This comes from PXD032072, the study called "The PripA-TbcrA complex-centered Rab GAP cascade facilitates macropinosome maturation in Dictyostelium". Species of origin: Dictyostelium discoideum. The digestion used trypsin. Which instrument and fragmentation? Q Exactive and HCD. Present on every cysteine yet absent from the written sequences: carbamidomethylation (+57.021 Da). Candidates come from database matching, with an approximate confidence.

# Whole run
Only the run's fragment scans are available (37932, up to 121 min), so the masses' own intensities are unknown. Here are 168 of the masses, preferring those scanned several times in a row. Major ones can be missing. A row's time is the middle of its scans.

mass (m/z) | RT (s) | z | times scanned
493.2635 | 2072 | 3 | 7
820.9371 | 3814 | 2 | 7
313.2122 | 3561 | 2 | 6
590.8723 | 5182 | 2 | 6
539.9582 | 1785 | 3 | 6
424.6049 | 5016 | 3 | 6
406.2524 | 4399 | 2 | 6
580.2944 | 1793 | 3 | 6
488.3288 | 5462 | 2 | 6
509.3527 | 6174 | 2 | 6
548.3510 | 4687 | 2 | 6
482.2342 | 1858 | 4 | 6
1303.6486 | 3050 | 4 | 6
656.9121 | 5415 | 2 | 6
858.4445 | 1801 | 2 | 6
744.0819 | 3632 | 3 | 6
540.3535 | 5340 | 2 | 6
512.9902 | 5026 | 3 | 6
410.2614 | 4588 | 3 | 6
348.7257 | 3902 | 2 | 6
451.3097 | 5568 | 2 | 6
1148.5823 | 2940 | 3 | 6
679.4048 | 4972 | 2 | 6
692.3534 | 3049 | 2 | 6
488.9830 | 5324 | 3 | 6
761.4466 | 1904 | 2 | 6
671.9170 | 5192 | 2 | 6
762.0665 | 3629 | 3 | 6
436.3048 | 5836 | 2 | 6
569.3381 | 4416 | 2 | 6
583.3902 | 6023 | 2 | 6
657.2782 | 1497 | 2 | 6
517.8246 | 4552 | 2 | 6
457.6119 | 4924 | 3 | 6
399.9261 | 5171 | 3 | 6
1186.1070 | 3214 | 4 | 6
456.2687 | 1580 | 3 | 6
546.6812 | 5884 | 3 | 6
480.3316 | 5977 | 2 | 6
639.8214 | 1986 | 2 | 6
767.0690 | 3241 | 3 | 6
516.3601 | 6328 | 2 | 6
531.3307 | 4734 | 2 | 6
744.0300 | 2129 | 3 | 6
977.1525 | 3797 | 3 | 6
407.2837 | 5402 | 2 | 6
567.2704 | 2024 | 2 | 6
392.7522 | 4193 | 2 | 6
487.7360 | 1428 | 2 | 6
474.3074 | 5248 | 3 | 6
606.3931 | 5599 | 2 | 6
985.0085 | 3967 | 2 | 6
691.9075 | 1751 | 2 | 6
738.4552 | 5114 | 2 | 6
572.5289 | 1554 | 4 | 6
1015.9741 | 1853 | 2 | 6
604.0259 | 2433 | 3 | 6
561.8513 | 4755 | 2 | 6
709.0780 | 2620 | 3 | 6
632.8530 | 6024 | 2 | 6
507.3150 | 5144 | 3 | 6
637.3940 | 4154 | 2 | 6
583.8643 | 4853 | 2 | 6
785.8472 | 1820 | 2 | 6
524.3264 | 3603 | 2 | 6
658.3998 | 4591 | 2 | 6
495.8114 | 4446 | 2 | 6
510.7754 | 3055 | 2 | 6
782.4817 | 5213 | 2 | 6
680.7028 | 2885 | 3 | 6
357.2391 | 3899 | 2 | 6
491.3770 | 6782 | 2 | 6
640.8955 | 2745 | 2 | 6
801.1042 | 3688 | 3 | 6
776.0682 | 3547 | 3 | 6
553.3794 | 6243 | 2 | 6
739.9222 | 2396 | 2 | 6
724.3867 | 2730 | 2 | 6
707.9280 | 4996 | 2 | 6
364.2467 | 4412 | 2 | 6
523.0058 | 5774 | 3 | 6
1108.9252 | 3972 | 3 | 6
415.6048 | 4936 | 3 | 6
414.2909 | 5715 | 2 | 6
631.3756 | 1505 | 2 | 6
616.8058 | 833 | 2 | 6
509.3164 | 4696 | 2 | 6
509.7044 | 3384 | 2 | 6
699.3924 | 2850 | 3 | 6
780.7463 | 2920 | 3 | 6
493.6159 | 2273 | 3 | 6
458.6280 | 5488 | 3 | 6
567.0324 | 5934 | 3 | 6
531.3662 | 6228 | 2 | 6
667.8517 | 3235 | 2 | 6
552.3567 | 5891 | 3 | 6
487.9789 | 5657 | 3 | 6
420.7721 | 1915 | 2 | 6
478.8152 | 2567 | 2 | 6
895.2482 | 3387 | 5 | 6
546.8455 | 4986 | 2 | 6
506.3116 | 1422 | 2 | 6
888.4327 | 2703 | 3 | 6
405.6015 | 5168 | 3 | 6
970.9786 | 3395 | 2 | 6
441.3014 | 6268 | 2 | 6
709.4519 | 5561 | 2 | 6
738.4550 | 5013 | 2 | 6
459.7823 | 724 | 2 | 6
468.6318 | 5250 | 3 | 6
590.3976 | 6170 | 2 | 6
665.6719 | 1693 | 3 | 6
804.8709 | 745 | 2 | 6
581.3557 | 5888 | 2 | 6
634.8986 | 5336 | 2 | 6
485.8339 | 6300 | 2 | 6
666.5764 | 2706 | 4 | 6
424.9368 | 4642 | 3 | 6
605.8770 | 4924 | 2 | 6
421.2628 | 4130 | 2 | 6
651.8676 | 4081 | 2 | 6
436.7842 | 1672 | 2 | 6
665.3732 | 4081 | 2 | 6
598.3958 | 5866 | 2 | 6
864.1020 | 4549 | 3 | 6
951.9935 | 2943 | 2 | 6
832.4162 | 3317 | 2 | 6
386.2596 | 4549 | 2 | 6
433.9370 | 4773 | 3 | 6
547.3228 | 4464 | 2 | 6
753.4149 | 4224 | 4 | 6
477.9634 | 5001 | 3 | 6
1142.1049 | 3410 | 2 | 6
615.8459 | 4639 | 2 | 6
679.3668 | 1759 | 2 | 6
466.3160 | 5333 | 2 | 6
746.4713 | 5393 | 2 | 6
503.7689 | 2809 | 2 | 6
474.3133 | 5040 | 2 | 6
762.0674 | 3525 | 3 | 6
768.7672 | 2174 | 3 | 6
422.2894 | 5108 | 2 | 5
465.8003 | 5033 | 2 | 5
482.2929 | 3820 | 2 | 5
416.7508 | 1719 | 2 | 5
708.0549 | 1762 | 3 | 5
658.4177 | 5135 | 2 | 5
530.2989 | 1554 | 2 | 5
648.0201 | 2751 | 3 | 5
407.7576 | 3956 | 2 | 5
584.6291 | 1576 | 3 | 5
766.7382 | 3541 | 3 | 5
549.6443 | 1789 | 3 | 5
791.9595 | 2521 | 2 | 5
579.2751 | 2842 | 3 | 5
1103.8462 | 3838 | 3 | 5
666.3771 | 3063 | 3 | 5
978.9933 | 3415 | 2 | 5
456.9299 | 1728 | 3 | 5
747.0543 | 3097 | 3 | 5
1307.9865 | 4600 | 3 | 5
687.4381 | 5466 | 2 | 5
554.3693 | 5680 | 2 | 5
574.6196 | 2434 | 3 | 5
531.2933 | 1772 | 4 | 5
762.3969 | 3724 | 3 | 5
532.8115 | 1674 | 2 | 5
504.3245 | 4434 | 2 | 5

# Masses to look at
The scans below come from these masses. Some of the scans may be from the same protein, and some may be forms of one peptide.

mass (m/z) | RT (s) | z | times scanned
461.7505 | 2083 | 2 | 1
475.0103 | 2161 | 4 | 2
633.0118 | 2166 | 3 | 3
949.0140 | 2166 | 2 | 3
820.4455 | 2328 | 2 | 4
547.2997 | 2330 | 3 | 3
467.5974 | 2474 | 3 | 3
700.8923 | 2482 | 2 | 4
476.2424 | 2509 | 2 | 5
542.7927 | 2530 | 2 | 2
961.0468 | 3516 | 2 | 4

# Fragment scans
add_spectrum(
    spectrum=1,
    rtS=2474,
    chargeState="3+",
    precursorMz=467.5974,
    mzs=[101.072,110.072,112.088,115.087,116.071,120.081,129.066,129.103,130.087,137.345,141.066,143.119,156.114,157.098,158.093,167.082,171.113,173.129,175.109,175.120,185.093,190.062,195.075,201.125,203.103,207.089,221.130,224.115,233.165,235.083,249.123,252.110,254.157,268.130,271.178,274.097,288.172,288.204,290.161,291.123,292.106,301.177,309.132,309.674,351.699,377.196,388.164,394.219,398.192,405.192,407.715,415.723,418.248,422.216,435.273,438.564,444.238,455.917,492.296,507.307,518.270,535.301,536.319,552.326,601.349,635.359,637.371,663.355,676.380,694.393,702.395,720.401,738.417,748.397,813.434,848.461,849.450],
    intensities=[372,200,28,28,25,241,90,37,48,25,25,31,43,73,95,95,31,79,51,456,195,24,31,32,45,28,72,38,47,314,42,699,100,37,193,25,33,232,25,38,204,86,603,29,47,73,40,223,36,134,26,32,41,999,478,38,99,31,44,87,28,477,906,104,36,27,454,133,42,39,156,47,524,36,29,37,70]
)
Annotation:
| m/z | ion |
|---|---|
| 101.072 | Q immonium |
| 110.072 | H immonium |
| 112.088 | R-NH3 immonium |
| 120.081 | F immonium |
| 143.119 | internal GL-CO |
| 158.093 | y1-NH3 |
| 171.113 | internal GL |
| 175.109 | internal TT-CO |
| 175.120 | y1 |
| 185.093 | internal TT-H2O |
| 203.103 | internal TT |
| 221.130 | internal TF-CO |
| 224.115 | a2 |
| 235.083 | b2-NH3 |
| 249.123 | internal TF |
| 252.110 | b2 |
| 271.178 | y2-NH3 |
| 288.204 | y2 |
| 291.123 | b3-H2O |
| 292.106 | b3-NH3 |
| 309.132 | b3 |
| 394.219 | a4 |
| 405.192 | b4-NH3 |
| 418.248 | y3-NH3 |
| 422.216 | b4 |
| 435.273 | y3 |
| 507.307 | a5 |
| 518.270 | b5-NH3 |
| 535.301 | b5 |
| 536.319 | y4 |
| 635.359 | y11-NH3^2 |
| 637.371 | y5 |
| 663.355 | b6 |
| 720.401 | y6-H2O |
| 738.417 | y6 |
| 848.461 | y7-H2O |
| 849.450 | y7-NH3 |
Leading candidate: NHGLLQTTTFLR
Confidence: very strong
Source protein: Large ribosomal subunit protein eL21 (rpl21, Q54X53)

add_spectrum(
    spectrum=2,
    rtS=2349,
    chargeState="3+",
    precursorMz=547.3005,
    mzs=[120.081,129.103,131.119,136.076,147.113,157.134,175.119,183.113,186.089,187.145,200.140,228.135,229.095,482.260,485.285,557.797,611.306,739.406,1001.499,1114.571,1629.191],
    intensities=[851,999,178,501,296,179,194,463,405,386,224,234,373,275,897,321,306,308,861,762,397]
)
Annotation:
| m/z | ion |
|---|---|
| 120.081 | F immonium |
| 129.103 | y1-H2O |
| 136.076 | Y immonium |
| 147.113 | y1 |
| 186.089 | internal NA |
| 200.140 | a2 |
| 228.135 | b2 |
| 229.095 | internal NN |
| 482.260 | y4 |
| 557.797 | y9^2 |
| 611.306 | y5 |
| 739.406 | y6 |
| 1001.499 | y8 |
| 1114.571 | y9 |
Leading candidate: LNNAILFDKETYAK
Confidence: very strong
Source protein: Small ribosomal subunit protein eS25 (rps25, Q03409)

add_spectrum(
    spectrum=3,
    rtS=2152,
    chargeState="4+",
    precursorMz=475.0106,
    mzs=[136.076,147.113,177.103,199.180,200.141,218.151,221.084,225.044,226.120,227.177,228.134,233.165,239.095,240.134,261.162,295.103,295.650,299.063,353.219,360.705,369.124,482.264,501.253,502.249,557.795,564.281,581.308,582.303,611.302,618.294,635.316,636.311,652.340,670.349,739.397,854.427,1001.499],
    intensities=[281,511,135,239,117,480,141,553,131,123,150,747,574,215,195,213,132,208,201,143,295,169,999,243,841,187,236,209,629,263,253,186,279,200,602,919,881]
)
Compared with scan 2, the neutral mass is about 257.13 Da heavier. Shared peaks include that scan's y1, y4, y5, y6, y8 and y9^2.
Annotation:
| m/z | ion |
|---|---|
| 136.076 | Y immonium |
| 147.113 | y1 |
| 199.180 | internal IL-CO |
| 200.141 | y2-H2O |
| 218.151 | y2 |
| 227.177 | internal IL |
| 228.134 | internal LN |
| 233.165 | internal LF-CO |
| 240.134 | b2-H2O |
| 261.162 | internal LF |
| 353.219 | b3-H2O |
| 482.264 | y4 |
| 501.253 | y8^2 |
| 557.795 | y9^2 |
| 581.308 | b5-H2O |
| 611.302 | y5 |
| 652.340 | b6-H2O |
| 670.349 | b6 |
| 739.397 | y6 |
| 854.427 | y7 |
| 1001.499 | y8 |
Leading candidate: EKLNNAILFDKETYAK
Confidence: very strong
Source protein: Small ribosomal subunit protein eS25 (rps25, Q03409)

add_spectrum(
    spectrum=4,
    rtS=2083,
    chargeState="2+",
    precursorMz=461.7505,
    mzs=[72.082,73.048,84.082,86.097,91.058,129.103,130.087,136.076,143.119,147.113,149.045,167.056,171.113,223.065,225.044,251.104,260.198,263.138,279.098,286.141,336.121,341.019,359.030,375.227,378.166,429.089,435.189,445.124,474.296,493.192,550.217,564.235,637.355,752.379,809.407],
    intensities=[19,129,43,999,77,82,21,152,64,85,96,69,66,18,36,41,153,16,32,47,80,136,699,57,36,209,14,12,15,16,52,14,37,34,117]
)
Annotation:
| m/z | ion |
|---|---|
| 72.082 | V immonium |
| 84.082 | K-NH3 immonium |
| 86.097 | L/I immonium |
| 129.103 | y1-H2O |
| 130.087 | y1-NH3 |
| 136.076 | Y immonium |
| 143.119 | a2 |
| 147.113 | y1 |
| 171.113 | b2 |
| 251.104 | internal DY-CO |
| 260.198 | y2 |
| 263.138 | internal YV |
| 279.098 | internal DY |
| 286.141 | b3 |
| 336.121 | internal GDY |
| 375.227 | y3 |
| 378.166 | internal DYV |
| 435.189 | internal GDYV |
| 474.296 | y4 |
| 493.192 | internal DYVD |
| 637.355 | y5 |
| 752.379 | y6 |
| 809.407 | y7 |
Leading candidate: LGDYVDIK
Confidence: very strong
Source protein: Large ribosomal subunit protein eL21 (rpl21, Q54X53)

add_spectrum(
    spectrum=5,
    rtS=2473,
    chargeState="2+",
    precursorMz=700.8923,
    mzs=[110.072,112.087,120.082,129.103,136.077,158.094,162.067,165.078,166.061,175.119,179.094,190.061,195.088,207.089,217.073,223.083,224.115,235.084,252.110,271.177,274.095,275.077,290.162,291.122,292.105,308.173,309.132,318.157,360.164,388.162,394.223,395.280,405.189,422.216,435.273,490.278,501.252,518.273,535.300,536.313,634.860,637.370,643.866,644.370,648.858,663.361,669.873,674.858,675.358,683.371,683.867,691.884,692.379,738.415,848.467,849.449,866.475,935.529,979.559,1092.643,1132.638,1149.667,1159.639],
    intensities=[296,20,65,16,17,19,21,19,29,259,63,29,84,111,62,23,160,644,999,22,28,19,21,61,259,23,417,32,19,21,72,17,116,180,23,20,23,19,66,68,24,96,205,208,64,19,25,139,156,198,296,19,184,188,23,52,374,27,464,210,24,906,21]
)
Same neutral mass as scan 1, at another charge and at about the same time. Recurring here: that scan's b3, b4, b5, b6, y1, y3, y5 and y6.
Annotation:
| m/z | ion |
|---|---|
| 110.072 | H immonium |
| 112.087 | R-NH3 immonium |
| 120.082 | F immonium |
| 158.094 | y1-NH3 |
| 175.119 | y1 |
| 195.088 | internal HG |
| 224.115 | a2 |
| 235.084 | b2-NH3 |
| 252.110 | b2 |
| 271.177 | y2-NH3 |
| 291.122 | b3-H2O |
| 292.105 | b3-NH3 |
| 308.173 | internal HGL |
| 309.132 | b3 |
| 394.223 | a4 |
| 405.189 | b4-NH3 |
| 422.216 | b4 |
| 435.273 | y3 |
| 518.273 | b5-NH3 |
| 535.300 | b5 |
| 634.860 | y11-H2O^2 |
| 637.370 | y5 |
| 643.866 | y11^2 |
| 644.370 | y11^2 M+1 |
| 663.361 | b6 |
| 691.884 | precursor-H2O^2 |
| 692.379 | precursor-NH3^2 |
| 738.415 | y6 |
| 848.467 | y7-H2O |
| 849.449 | y7-NH3 |
| 866.475 | y7 |
| 979.559 | y8 |
| 1092.643 | y9 |
| 1132.638 | y10-NH3 |
| 1149.667 | y10 |
Leading candidate: NHGLLQTTTFLR
Confidence: very strong
Source protein: Large ribosomal subunit protein eL21 (rpl21, Q54X53)

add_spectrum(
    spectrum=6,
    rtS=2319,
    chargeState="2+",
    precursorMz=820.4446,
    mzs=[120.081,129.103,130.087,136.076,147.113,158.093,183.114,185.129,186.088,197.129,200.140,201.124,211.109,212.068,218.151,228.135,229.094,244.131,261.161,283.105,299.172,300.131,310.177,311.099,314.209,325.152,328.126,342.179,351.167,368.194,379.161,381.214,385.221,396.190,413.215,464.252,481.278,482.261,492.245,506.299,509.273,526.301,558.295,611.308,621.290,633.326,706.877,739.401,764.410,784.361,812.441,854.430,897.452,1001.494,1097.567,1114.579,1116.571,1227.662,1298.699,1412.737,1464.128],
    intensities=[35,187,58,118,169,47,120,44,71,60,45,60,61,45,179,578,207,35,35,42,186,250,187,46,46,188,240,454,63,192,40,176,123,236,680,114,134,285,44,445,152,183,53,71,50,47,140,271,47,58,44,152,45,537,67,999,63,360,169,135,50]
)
The same neutral mass as scan 2, at another charge. The peaks in common include scan 2's b2, y1, y4, y5, y6, y8 and y9.
Annotation:
| m/z | ion |
|---|---|
| 120.081 | F immonium |
| 129.103 | y1-H2O |
| 130.087 | y1-NH3 |
| 136.076 | Y immonium |
| 147.113 | y1 |
| 158.093 | internal NA-CO |
| 185.129 | internal AI |
| 186.088 | internal NA |
| 200.140 | a2 |
| 201.124 | y2-NH3 |
| 211.109 | b2-NH3 |
| 218.151 | y2 |
| 228.135 | b2 |
| 229.094 | internal NN |
| 244.131 | internal DK |
| 261.161 | internal LF |
| 299.172 | internal NAI |
| 300.131 | internal NNA |
| 325.152 | b3-NH3 |
| 342.179 | b3 |
| 381.214 | y3 |
| 385.221 | a4 |
| 396.190 | b4-NH3 |
| 413.215 | b4 |
| 464.252 | y4-H2O |
| 482.261 | y4 |
| 492.245 | y8-H2O^2 |
| 509.273 | b5-NH3 |
| 526.301 | b5 |
| 611.308 | y5 |
| 706.877 | y12^2 |
| 739.401 | y6 |
| 854.430 | y7 |
| 1001.494 | y8 |
| 1114.579 | y9 |
| 1227.662 | y10 |
| 1298.699 | y11 |
| 1412.737 | y12 |
Leading candidate: LNNAILFDKETYAK
Confidence: very strong
Source protein: Small ribosomal subunit protein eS25 (rps25, Q03409)

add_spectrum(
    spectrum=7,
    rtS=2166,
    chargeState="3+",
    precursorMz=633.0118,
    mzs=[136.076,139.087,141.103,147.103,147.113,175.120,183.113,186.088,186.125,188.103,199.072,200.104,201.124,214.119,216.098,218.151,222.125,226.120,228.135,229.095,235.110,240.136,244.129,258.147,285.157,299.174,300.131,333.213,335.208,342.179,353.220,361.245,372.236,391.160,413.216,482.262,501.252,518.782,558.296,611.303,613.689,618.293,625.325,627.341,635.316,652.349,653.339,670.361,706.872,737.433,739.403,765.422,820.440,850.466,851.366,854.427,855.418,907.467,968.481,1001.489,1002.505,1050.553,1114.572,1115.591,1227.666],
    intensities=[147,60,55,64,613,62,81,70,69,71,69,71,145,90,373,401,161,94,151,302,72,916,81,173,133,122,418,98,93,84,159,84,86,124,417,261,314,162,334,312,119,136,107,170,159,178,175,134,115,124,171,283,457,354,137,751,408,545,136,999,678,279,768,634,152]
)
Same neutral mass as scan 3, at another charge and at about the same time. The peaks in common include that scan's y1, y2, y4, y5, y6, y7, y8 and y8^2.
Annotation:
| m/z | ion |
|---|---|
| 136.076 | Y immonium |
| 147.113 | y1 |
| 186.088 | internal NA |
| 201.124 | y2-NH3 |
| 218.151 | y2 |
| 228.135 | internal LN |
| 229.095 | internal NN |
| 235.110 | internal YA |
| 240.136 | b2-H2O |
| 244.129 | internal DK |
| 258.147 | b2 |
| 299.174 | internal NAI |
| 300.131 | internal NNA |
| 342.179 | internal LNN |
| 353.220 | b3-H2O |
| 413.216 | internal LNNA |
| 482.262 | y4 |
| 501.252 | y8^2 |
| 611.303 | y5 |
| 627.341 | precursor-NH3^3 |
| 652.349 | b6-H2O |
| 670.361 | b6 |
| 706.872 | y12^2 |
| 739.403 | y6 |
| 765.422 | b7-H2O |
| 820.440 | y14^2 |
| 854.427 | y7 |
| 1001.489 | y8 |
| 1114.572 | y9 |
| 1227.666 | y10 |
Leading candidate: EKLNNAILFDKETYAK
Confidence: very strong
Source protein: Small ribosomal subunit protein eS25 (rps25, Q03409)

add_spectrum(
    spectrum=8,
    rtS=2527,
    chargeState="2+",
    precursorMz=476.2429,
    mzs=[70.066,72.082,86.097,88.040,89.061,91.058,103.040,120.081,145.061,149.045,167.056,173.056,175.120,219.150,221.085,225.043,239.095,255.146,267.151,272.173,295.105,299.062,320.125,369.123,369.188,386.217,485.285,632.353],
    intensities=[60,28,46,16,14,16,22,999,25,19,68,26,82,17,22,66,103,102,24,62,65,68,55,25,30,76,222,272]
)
Annotation:
| m/z | ion |
|---|---|
| 70.066 | P immonium |
| 72.082 | V immonium |
| 88.040 | a1 |
| 120.081 | F immonium |
| 145.061 | a2 |
| 173.056 | b2 |
| 175.120 | y1 |
| 255.146 | y2-NH3 |
| 272.173 | y2 |
| 320.125 | b3 |
| 369.188 | y3-NH3 |
| 386.217 | y3 |
| 485.285 | y4 |
| 632.353 | y5 |
Leading candidate: DGFFVNPR
Confidence: very strong
Source protein: Large ribosomal subunit protein eL21 (rpl21, Q54X53)

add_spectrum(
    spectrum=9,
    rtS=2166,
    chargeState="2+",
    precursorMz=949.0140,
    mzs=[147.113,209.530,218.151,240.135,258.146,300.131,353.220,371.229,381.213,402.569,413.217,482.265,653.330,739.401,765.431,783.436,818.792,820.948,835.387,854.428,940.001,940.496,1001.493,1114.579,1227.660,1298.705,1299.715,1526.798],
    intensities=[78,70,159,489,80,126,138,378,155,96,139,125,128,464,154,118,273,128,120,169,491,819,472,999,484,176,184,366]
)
The same neutral mass as scan 7, in a different charge state and at about the same time. The peaks in common include that scan's y1, y2, y4, y6, y7, y8, y9 and y10.
Annotation:
| m/z | ion |
|---|---|
| 147.113 | y1 |
| 218.151 | y2 |
| 240.135 | b2-H2O |
| 258.146 | b2 |
| 300.131 | internal NNA |
| 353.220 | b3-H2O |
| 371.229 | b3 |
| 381.213 | y3 |
| 413.217 | internal LNNA |
| 482.265 | y4 |
| 653.330 | b6-NH3 |
| 739.401 | y6 |
| 765.431 | b7-H2O |
| 783.436 | b7 |
| 854.428 | y7 |
| 940.001 | precursor-H2O^2 |
| 940.496 | precursor-NH3^2 |
| 1001.493 | y8 |
| 1114.579 | y9 |
| 1227.660 | y10 |
| 1298.705 | y11 |
| 1299.715 | y11 M+1 |
| 1526.798 | y13 |
Leading candidate: EKLNNAILFDKETYAK
Confidence: very strong
Source protein: Small ribosomal subunit protein eS25 (rps25, Q03409)

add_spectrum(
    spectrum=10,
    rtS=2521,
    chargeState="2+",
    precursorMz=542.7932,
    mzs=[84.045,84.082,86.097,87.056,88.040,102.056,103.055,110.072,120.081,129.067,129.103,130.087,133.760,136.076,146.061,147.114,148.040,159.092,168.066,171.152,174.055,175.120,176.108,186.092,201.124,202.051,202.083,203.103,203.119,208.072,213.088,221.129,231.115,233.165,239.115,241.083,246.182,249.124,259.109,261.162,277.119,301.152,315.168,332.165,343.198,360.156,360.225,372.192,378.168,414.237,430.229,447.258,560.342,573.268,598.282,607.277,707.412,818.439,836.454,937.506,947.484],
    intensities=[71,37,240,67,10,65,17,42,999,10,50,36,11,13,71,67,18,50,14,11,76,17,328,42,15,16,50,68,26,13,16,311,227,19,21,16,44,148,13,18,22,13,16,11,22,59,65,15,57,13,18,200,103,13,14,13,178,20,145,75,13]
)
Annotation:
| m/z | ion |
|---|---|
| 84.045 | E-H2O immonium |
| 84.082 | K-NH3 immonium |
| 86.097 | L/I immonium |
| 87.056 | N immonium |
| 102.056 | E immonium |
| 120.081 | F immonium |
| 129.103 | y1-H2O |
| 130.087 | y1-NH3 |
| 147.114 | y1 |
| 201.124 | internal LS |
| 202.083 | internal SN |
| 221.129 | a2 |
| 231.115 | b2-H2O |
| 233.165 | internal FL-CO |
| 246.182 | y2 |
| 249.124 | b2 |
| 259.109 | internal EF-H2O |
| 261.162 | internal FL |
| 277.119 | internal EF |
| 301.152 | internal SNV |
| 315.168 | internal LSN |
| 343.198 | y3-NH3 |
| 360.156 | b3-H2O |
| 360.225 | y3 |
| 378.168 | b3 |
| 414.237 | internal LSNV |
| 430.229 | y4-NH3 |
| 447.258 | y4 |
| 560.342 | y5 |
| 707.412 | y6 |
| 818.439 | y7-H2O |
| 836.454 | y7 |
| 937.506 | y8 |
Leading candidate: FTEFLSNVK
Confidence: very strong
Source protein: Uncharacterized protein DDB_G0276837 (DDB_G0276837, Q86L28)

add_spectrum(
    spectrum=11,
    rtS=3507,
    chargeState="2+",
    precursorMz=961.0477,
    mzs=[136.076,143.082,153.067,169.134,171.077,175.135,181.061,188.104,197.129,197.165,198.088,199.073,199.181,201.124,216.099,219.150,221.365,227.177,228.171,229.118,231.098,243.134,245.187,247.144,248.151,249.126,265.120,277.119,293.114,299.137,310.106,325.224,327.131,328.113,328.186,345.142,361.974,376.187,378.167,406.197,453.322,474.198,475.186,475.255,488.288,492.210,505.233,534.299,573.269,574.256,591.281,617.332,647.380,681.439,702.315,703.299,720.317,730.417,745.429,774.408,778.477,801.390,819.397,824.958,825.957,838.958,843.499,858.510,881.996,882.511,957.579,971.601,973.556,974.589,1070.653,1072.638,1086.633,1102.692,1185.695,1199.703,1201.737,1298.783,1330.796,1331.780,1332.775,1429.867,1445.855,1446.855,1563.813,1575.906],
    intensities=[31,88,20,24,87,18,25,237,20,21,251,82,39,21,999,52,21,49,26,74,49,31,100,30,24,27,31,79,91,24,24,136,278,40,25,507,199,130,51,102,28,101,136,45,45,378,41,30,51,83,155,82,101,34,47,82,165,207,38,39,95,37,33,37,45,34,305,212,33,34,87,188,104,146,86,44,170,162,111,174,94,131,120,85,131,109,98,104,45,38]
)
Annotation:
| m/z | ion |
|---|---|
| 136.076 | Y immonium |
| 169.134 | internal PV-CO |
| 188.104 | a2 |
| 197.129 | internal PV |
| 198.088 | b2-H2O |
| 199.073 | b2-NH3 |
| 201.124 | internal VE-CO |
| 216.099 | b2 |
| 219.150 | internal FV-CO |
| 227.177 | y2-H2O |
| 228.171 | internal VK |
| 229.118 | internal VE |
| 231.098 | internal TE |
| 243.134 | internal EL |
| 245.187 | y2 |
| 247.144 | internal FV |
| 249.126 | internal EF-CO |
| 265.120 | internal YE-CO |
| 277.119 | internal EF |
| 293.114 | internal YE |
| 325.224 | internal VKP |
| 327.131 | b3-H2O |
| 328.113 | b3-NH3 |
| 328.186 | internal VEV |
| 345.142 | b3 |
| 376.187 | internal EFV |
| 378.167 | internal TEF |
| 406.197 | internal YEL |
| 453.322 | internal KPVK |
| 474.198 | b4-H2O |
| 475.186 | b4-NH3 |
| 475.255 | internal FVEV |
| 488.288 | internal PVKY |
| 492.210 | b4 |
| 505.233 | internal EFVE |
| 573.269 | b5-H2O |
| 574.256 | b5-NH3 |
| 591.281 | b5 |
| 617.332 | internal PVKYE |
| 702.315 | b6-H2O |
| 703.299 | b6-NH3 |
| 720.317 | b6 |
| 730.417 | internal PVKYEL |
| 778.477 | y6 |
| 801.390 | b7-H2O |
| 819.397 | b7 |
| 838.958 | b14^2 |
| 957.579 | y8-NH3 |
| 974.589 | y8 |
| 1102.692 | y9 |
| 1201.737 | y10 |
| 1330.796 | y11 |
| 1429.867 | y12 |
| 1563.813 | b13 |
Leading candidate: NTEFVEVKPVKYELLL
Confidence: very strong
Source protein: Large ribosomal subunit protein eL21 (rpl21, Q54X53)

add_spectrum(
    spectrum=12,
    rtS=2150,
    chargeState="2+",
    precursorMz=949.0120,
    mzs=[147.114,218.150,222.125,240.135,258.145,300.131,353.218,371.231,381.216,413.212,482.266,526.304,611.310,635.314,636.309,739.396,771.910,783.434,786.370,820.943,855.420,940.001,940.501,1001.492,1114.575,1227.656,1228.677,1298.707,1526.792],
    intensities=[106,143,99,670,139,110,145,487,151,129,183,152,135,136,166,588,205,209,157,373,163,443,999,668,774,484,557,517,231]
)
The same neutral mass as scan 3, at another charge and at about the same time. Shared peaks include that scan's y1, y2, y4, y5, y6 and y8.
Annotation:
| m/z | ion |
|---|---|
| 147.114 | y1 |
| 218.150 | y2 |
| 240.135 | b2-H2O |
| 258.145 | b2 |
| 300.131 | internal NNA |
| 353.218 | b3-H2O |
| 371.231 | b3 |
| 381.216 | y3 |
| 413.212 | internal LNNA |
| 482.266 | y4 |
| 611.310 | y5 |
| 739.396 | y6 |
| 783.434 | b7 |
| 940.001 | precursor-H2O^2 |
| 940.501 | precursor-NH3^2 |
| 1001.492 | y8 |
| 1114.575 | y9 |
| 1227.656 | y10 |
| 1298.707 | y11 |
| 1526.792 | y13 |
Leading candidate: EKLNNAILFDKETYAK
Confidence: very strong
Source protein: Small ribosomal subunit protein eS25 (rps25, Q03409)

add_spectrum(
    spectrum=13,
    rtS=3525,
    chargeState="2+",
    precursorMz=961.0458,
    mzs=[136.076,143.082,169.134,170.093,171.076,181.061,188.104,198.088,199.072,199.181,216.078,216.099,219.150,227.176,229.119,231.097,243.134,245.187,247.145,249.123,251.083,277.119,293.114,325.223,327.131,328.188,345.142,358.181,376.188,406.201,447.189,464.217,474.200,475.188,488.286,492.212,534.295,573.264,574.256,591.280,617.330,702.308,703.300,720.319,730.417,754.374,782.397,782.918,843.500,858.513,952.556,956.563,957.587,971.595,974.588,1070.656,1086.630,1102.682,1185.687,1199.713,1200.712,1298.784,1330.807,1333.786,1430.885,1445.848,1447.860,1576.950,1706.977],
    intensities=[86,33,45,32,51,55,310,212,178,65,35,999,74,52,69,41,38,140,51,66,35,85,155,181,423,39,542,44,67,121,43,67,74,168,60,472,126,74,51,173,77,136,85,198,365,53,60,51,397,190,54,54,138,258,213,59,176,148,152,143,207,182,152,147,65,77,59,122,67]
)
Same precursor as scan 11 and at about the same time. Recurring here: scan 11's b3, b4, b5, b6, y2, y8, y9 and y11.
Annotation:
| m/z | ion |
|---|---|
| 136.076 | Y immonium |
| 188.104 | a2 |
| 198.088 | b2-H2O |
| 199.072 | b2-NH3 |
| 216.099 | b2 |
| 219.150 | internal FV-CO |
| 227.176 | y2-H2O |
| 229.119 | internal VE |
| 231.097 | internal TE |
| 243.134 | internal EL |
| 245.187 | y2 |
| 247.145 | internal FV |
| 249.123 | internal EF-CO |
| 277.119 | internal EF |
| 293.114 | internal YE |
| 325.223 | internal VKP |
| 327.131 | b3-H2O |
| 328.188 | internal VEV |
| 345.142 | b3 |
| 376.188 | internal EFV |
| 406.201 | internal YEL |
| 464.217 | a4 |
| 474.200 | b4-H2O |
| 475.188 | b4-NH3 |
| 488.286 | internal PVKY |
| 492.212 | b4 |
| 534.295 | internal KYEL |
| 573.264 | b5-H2O |
| 574.256 | b5-NH3 |
| 591.280 | b5 |
| 617.330 | internal PVKYE |
| 702.308 | b6-H2O |
| 703.300 | b6-NH3 |
| 720.319 | b6 |
| 730.417 | internal PVKYEL |
| 782.397 | b13^2 |
| 974.588 | y8 |
| 1102.682 | y9 |
| 1330.807 | y11 |
| 1576.950 | y13 |
Leading candidate: NTEFVEVKPVKYELLL
Confidence: very strong
Source protein: Large ribosomal subunit protein eL21 (rpl21, Q54X53)

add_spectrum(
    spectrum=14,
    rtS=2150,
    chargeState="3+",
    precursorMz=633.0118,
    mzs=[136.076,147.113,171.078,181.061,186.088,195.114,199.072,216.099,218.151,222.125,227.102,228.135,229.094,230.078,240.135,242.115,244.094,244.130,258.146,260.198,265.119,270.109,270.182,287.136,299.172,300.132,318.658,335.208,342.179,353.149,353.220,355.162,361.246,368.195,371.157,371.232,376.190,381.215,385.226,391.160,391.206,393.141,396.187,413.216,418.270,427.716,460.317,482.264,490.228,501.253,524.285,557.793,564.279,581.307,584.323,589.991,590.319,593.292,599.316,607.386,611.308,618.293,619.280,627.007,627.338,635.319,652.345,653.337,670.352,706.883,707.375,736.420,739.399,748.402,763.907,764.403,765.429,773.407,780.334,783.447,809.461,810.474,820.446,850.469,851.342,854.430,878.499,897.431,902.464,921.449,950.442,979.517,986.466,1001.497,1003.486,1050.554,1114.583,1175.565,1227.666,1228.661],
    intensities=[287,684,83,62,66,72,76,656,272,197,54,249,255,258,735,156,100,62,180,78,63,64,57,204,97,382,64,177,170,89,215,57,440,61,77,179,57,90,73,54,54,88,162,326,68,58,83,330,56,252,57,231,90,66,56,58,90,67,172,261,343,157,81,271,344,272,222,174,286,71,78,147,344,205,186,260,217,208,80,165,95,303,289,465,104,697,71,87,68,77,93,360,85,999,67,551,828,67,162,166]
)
Same precursor as scan 7 and at about the same time. The peaks in common include scan 7's y6, y7, y8, y8^2, y9, y10, y12^2 and y14^2.
Annotation:
| m/z | ion |
|---|---|
| 136.076 | Y immonium |
| 147.113 | y1 |
| 186.088 | internal NA |
| 218.151 | y2 |
| 228.135 | internal LN |
| 229.094 | internal NN |
| 240.135 | b2-H2O |
| 244.130 | internal DK |
| 258.146 | b2 |
| 265.119 | internal TY |
| 299.172 | internal NAI |
| 300.132 | internal NNA |
| 342.179 | internal LNN |
| 353.220 | b3-H2O |
| 371.232 | b3 |
| 376.190 | internal LFD |
| 381.215 | y3 |
| 413.216 | internal LNNA |
| 427.716 | y7^2 |
| 482.264 | y4 |
| 501.253 | y8^2 |
| 557.793 | y9^2 |
| 581.307 | b5-H2O |
| 589.991 | y15^3 |
| 593.292 | y5-H2O |
| 599.316 | b5 |
| 611.308 | y5 |
| 627.007 | precursor-H2O^3 |
| 627.338 | precursor-NH3^3 |
| 652.345 | b6-H2O |
| 653.337 | b6-NH3 |
| 670.352 | b6 |
| 706.883 | y12^2 |
| 739.399 | y6 |
| 763.907 | y13^2 |
| 764.403 | y13^2 M+1 |
| 765.429 | b7-H2O |
| 783.447 | b7 |
| 820.446 | y14^2 |
| 854.430 | y7 |
| 1001.497 | y8 |
| 1114.583 | y9 |
| 1227.666 | y10 |
| 1228.661 | y10 M+1 |
Leading candidate: EKLNNAILFDKETYAK
Confidence: very strong
Source protein: Small ribosomal subunit protein eS25 (rps25, Q03409)
Probable second peptide in the scan: TNAENEFVTIK/2 at m/z 633.33, with b2 216.099, y2 260.198, b3 287.136, y3 361.246, y4 460.317, y5 607.386, y7 850.469, y8 979.517, y9 1050.554

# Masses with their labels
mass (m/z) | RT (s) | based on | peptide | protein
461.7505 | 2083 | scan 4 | LGDYVDIK | rpl21
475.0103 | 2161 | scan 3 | EKLNNAILFDKETYAK | rps25
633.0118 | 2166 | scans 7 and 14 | EKLNNAILFDKETYAK | rps25
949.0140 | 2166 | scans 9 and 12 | EKLNNAILFDKETYAK | rps25
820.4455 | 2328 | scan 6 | LNNAILFDKETYAK | rps25
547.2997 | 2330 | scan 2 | LNNAILFDKETYAK | rps25
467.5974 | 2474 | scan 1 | NHGLLQTTTFLR | rpl21
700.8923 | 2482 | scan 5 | NHGLLQTTTFLR | rpl21
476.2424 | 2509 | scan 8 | DGFFVNPR | rpl21
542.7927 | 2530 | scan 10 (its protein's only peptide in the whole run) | FTEFLSNVK | DDB_G0276837 (rests on one peptide)
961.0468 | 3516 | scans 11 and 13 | NTEFVEVKPVKYELLL | rpl21

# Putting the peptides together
- Scans 1, 4, 5, 8, 11 and 13: 4 peptides of Large ribosomal subunit protein eL21 (rpl21, Q54X53). These scans cover residues 21-32, 36-43 and 137-160 of its 160 residues.
- Scans 2, 3, 6, 7, 9, 12 and 14: 2 peptides of Small ribosomal subunit protein eS25 (rps25, Q03409). These scans cover residues 39-54 of its 110 residues.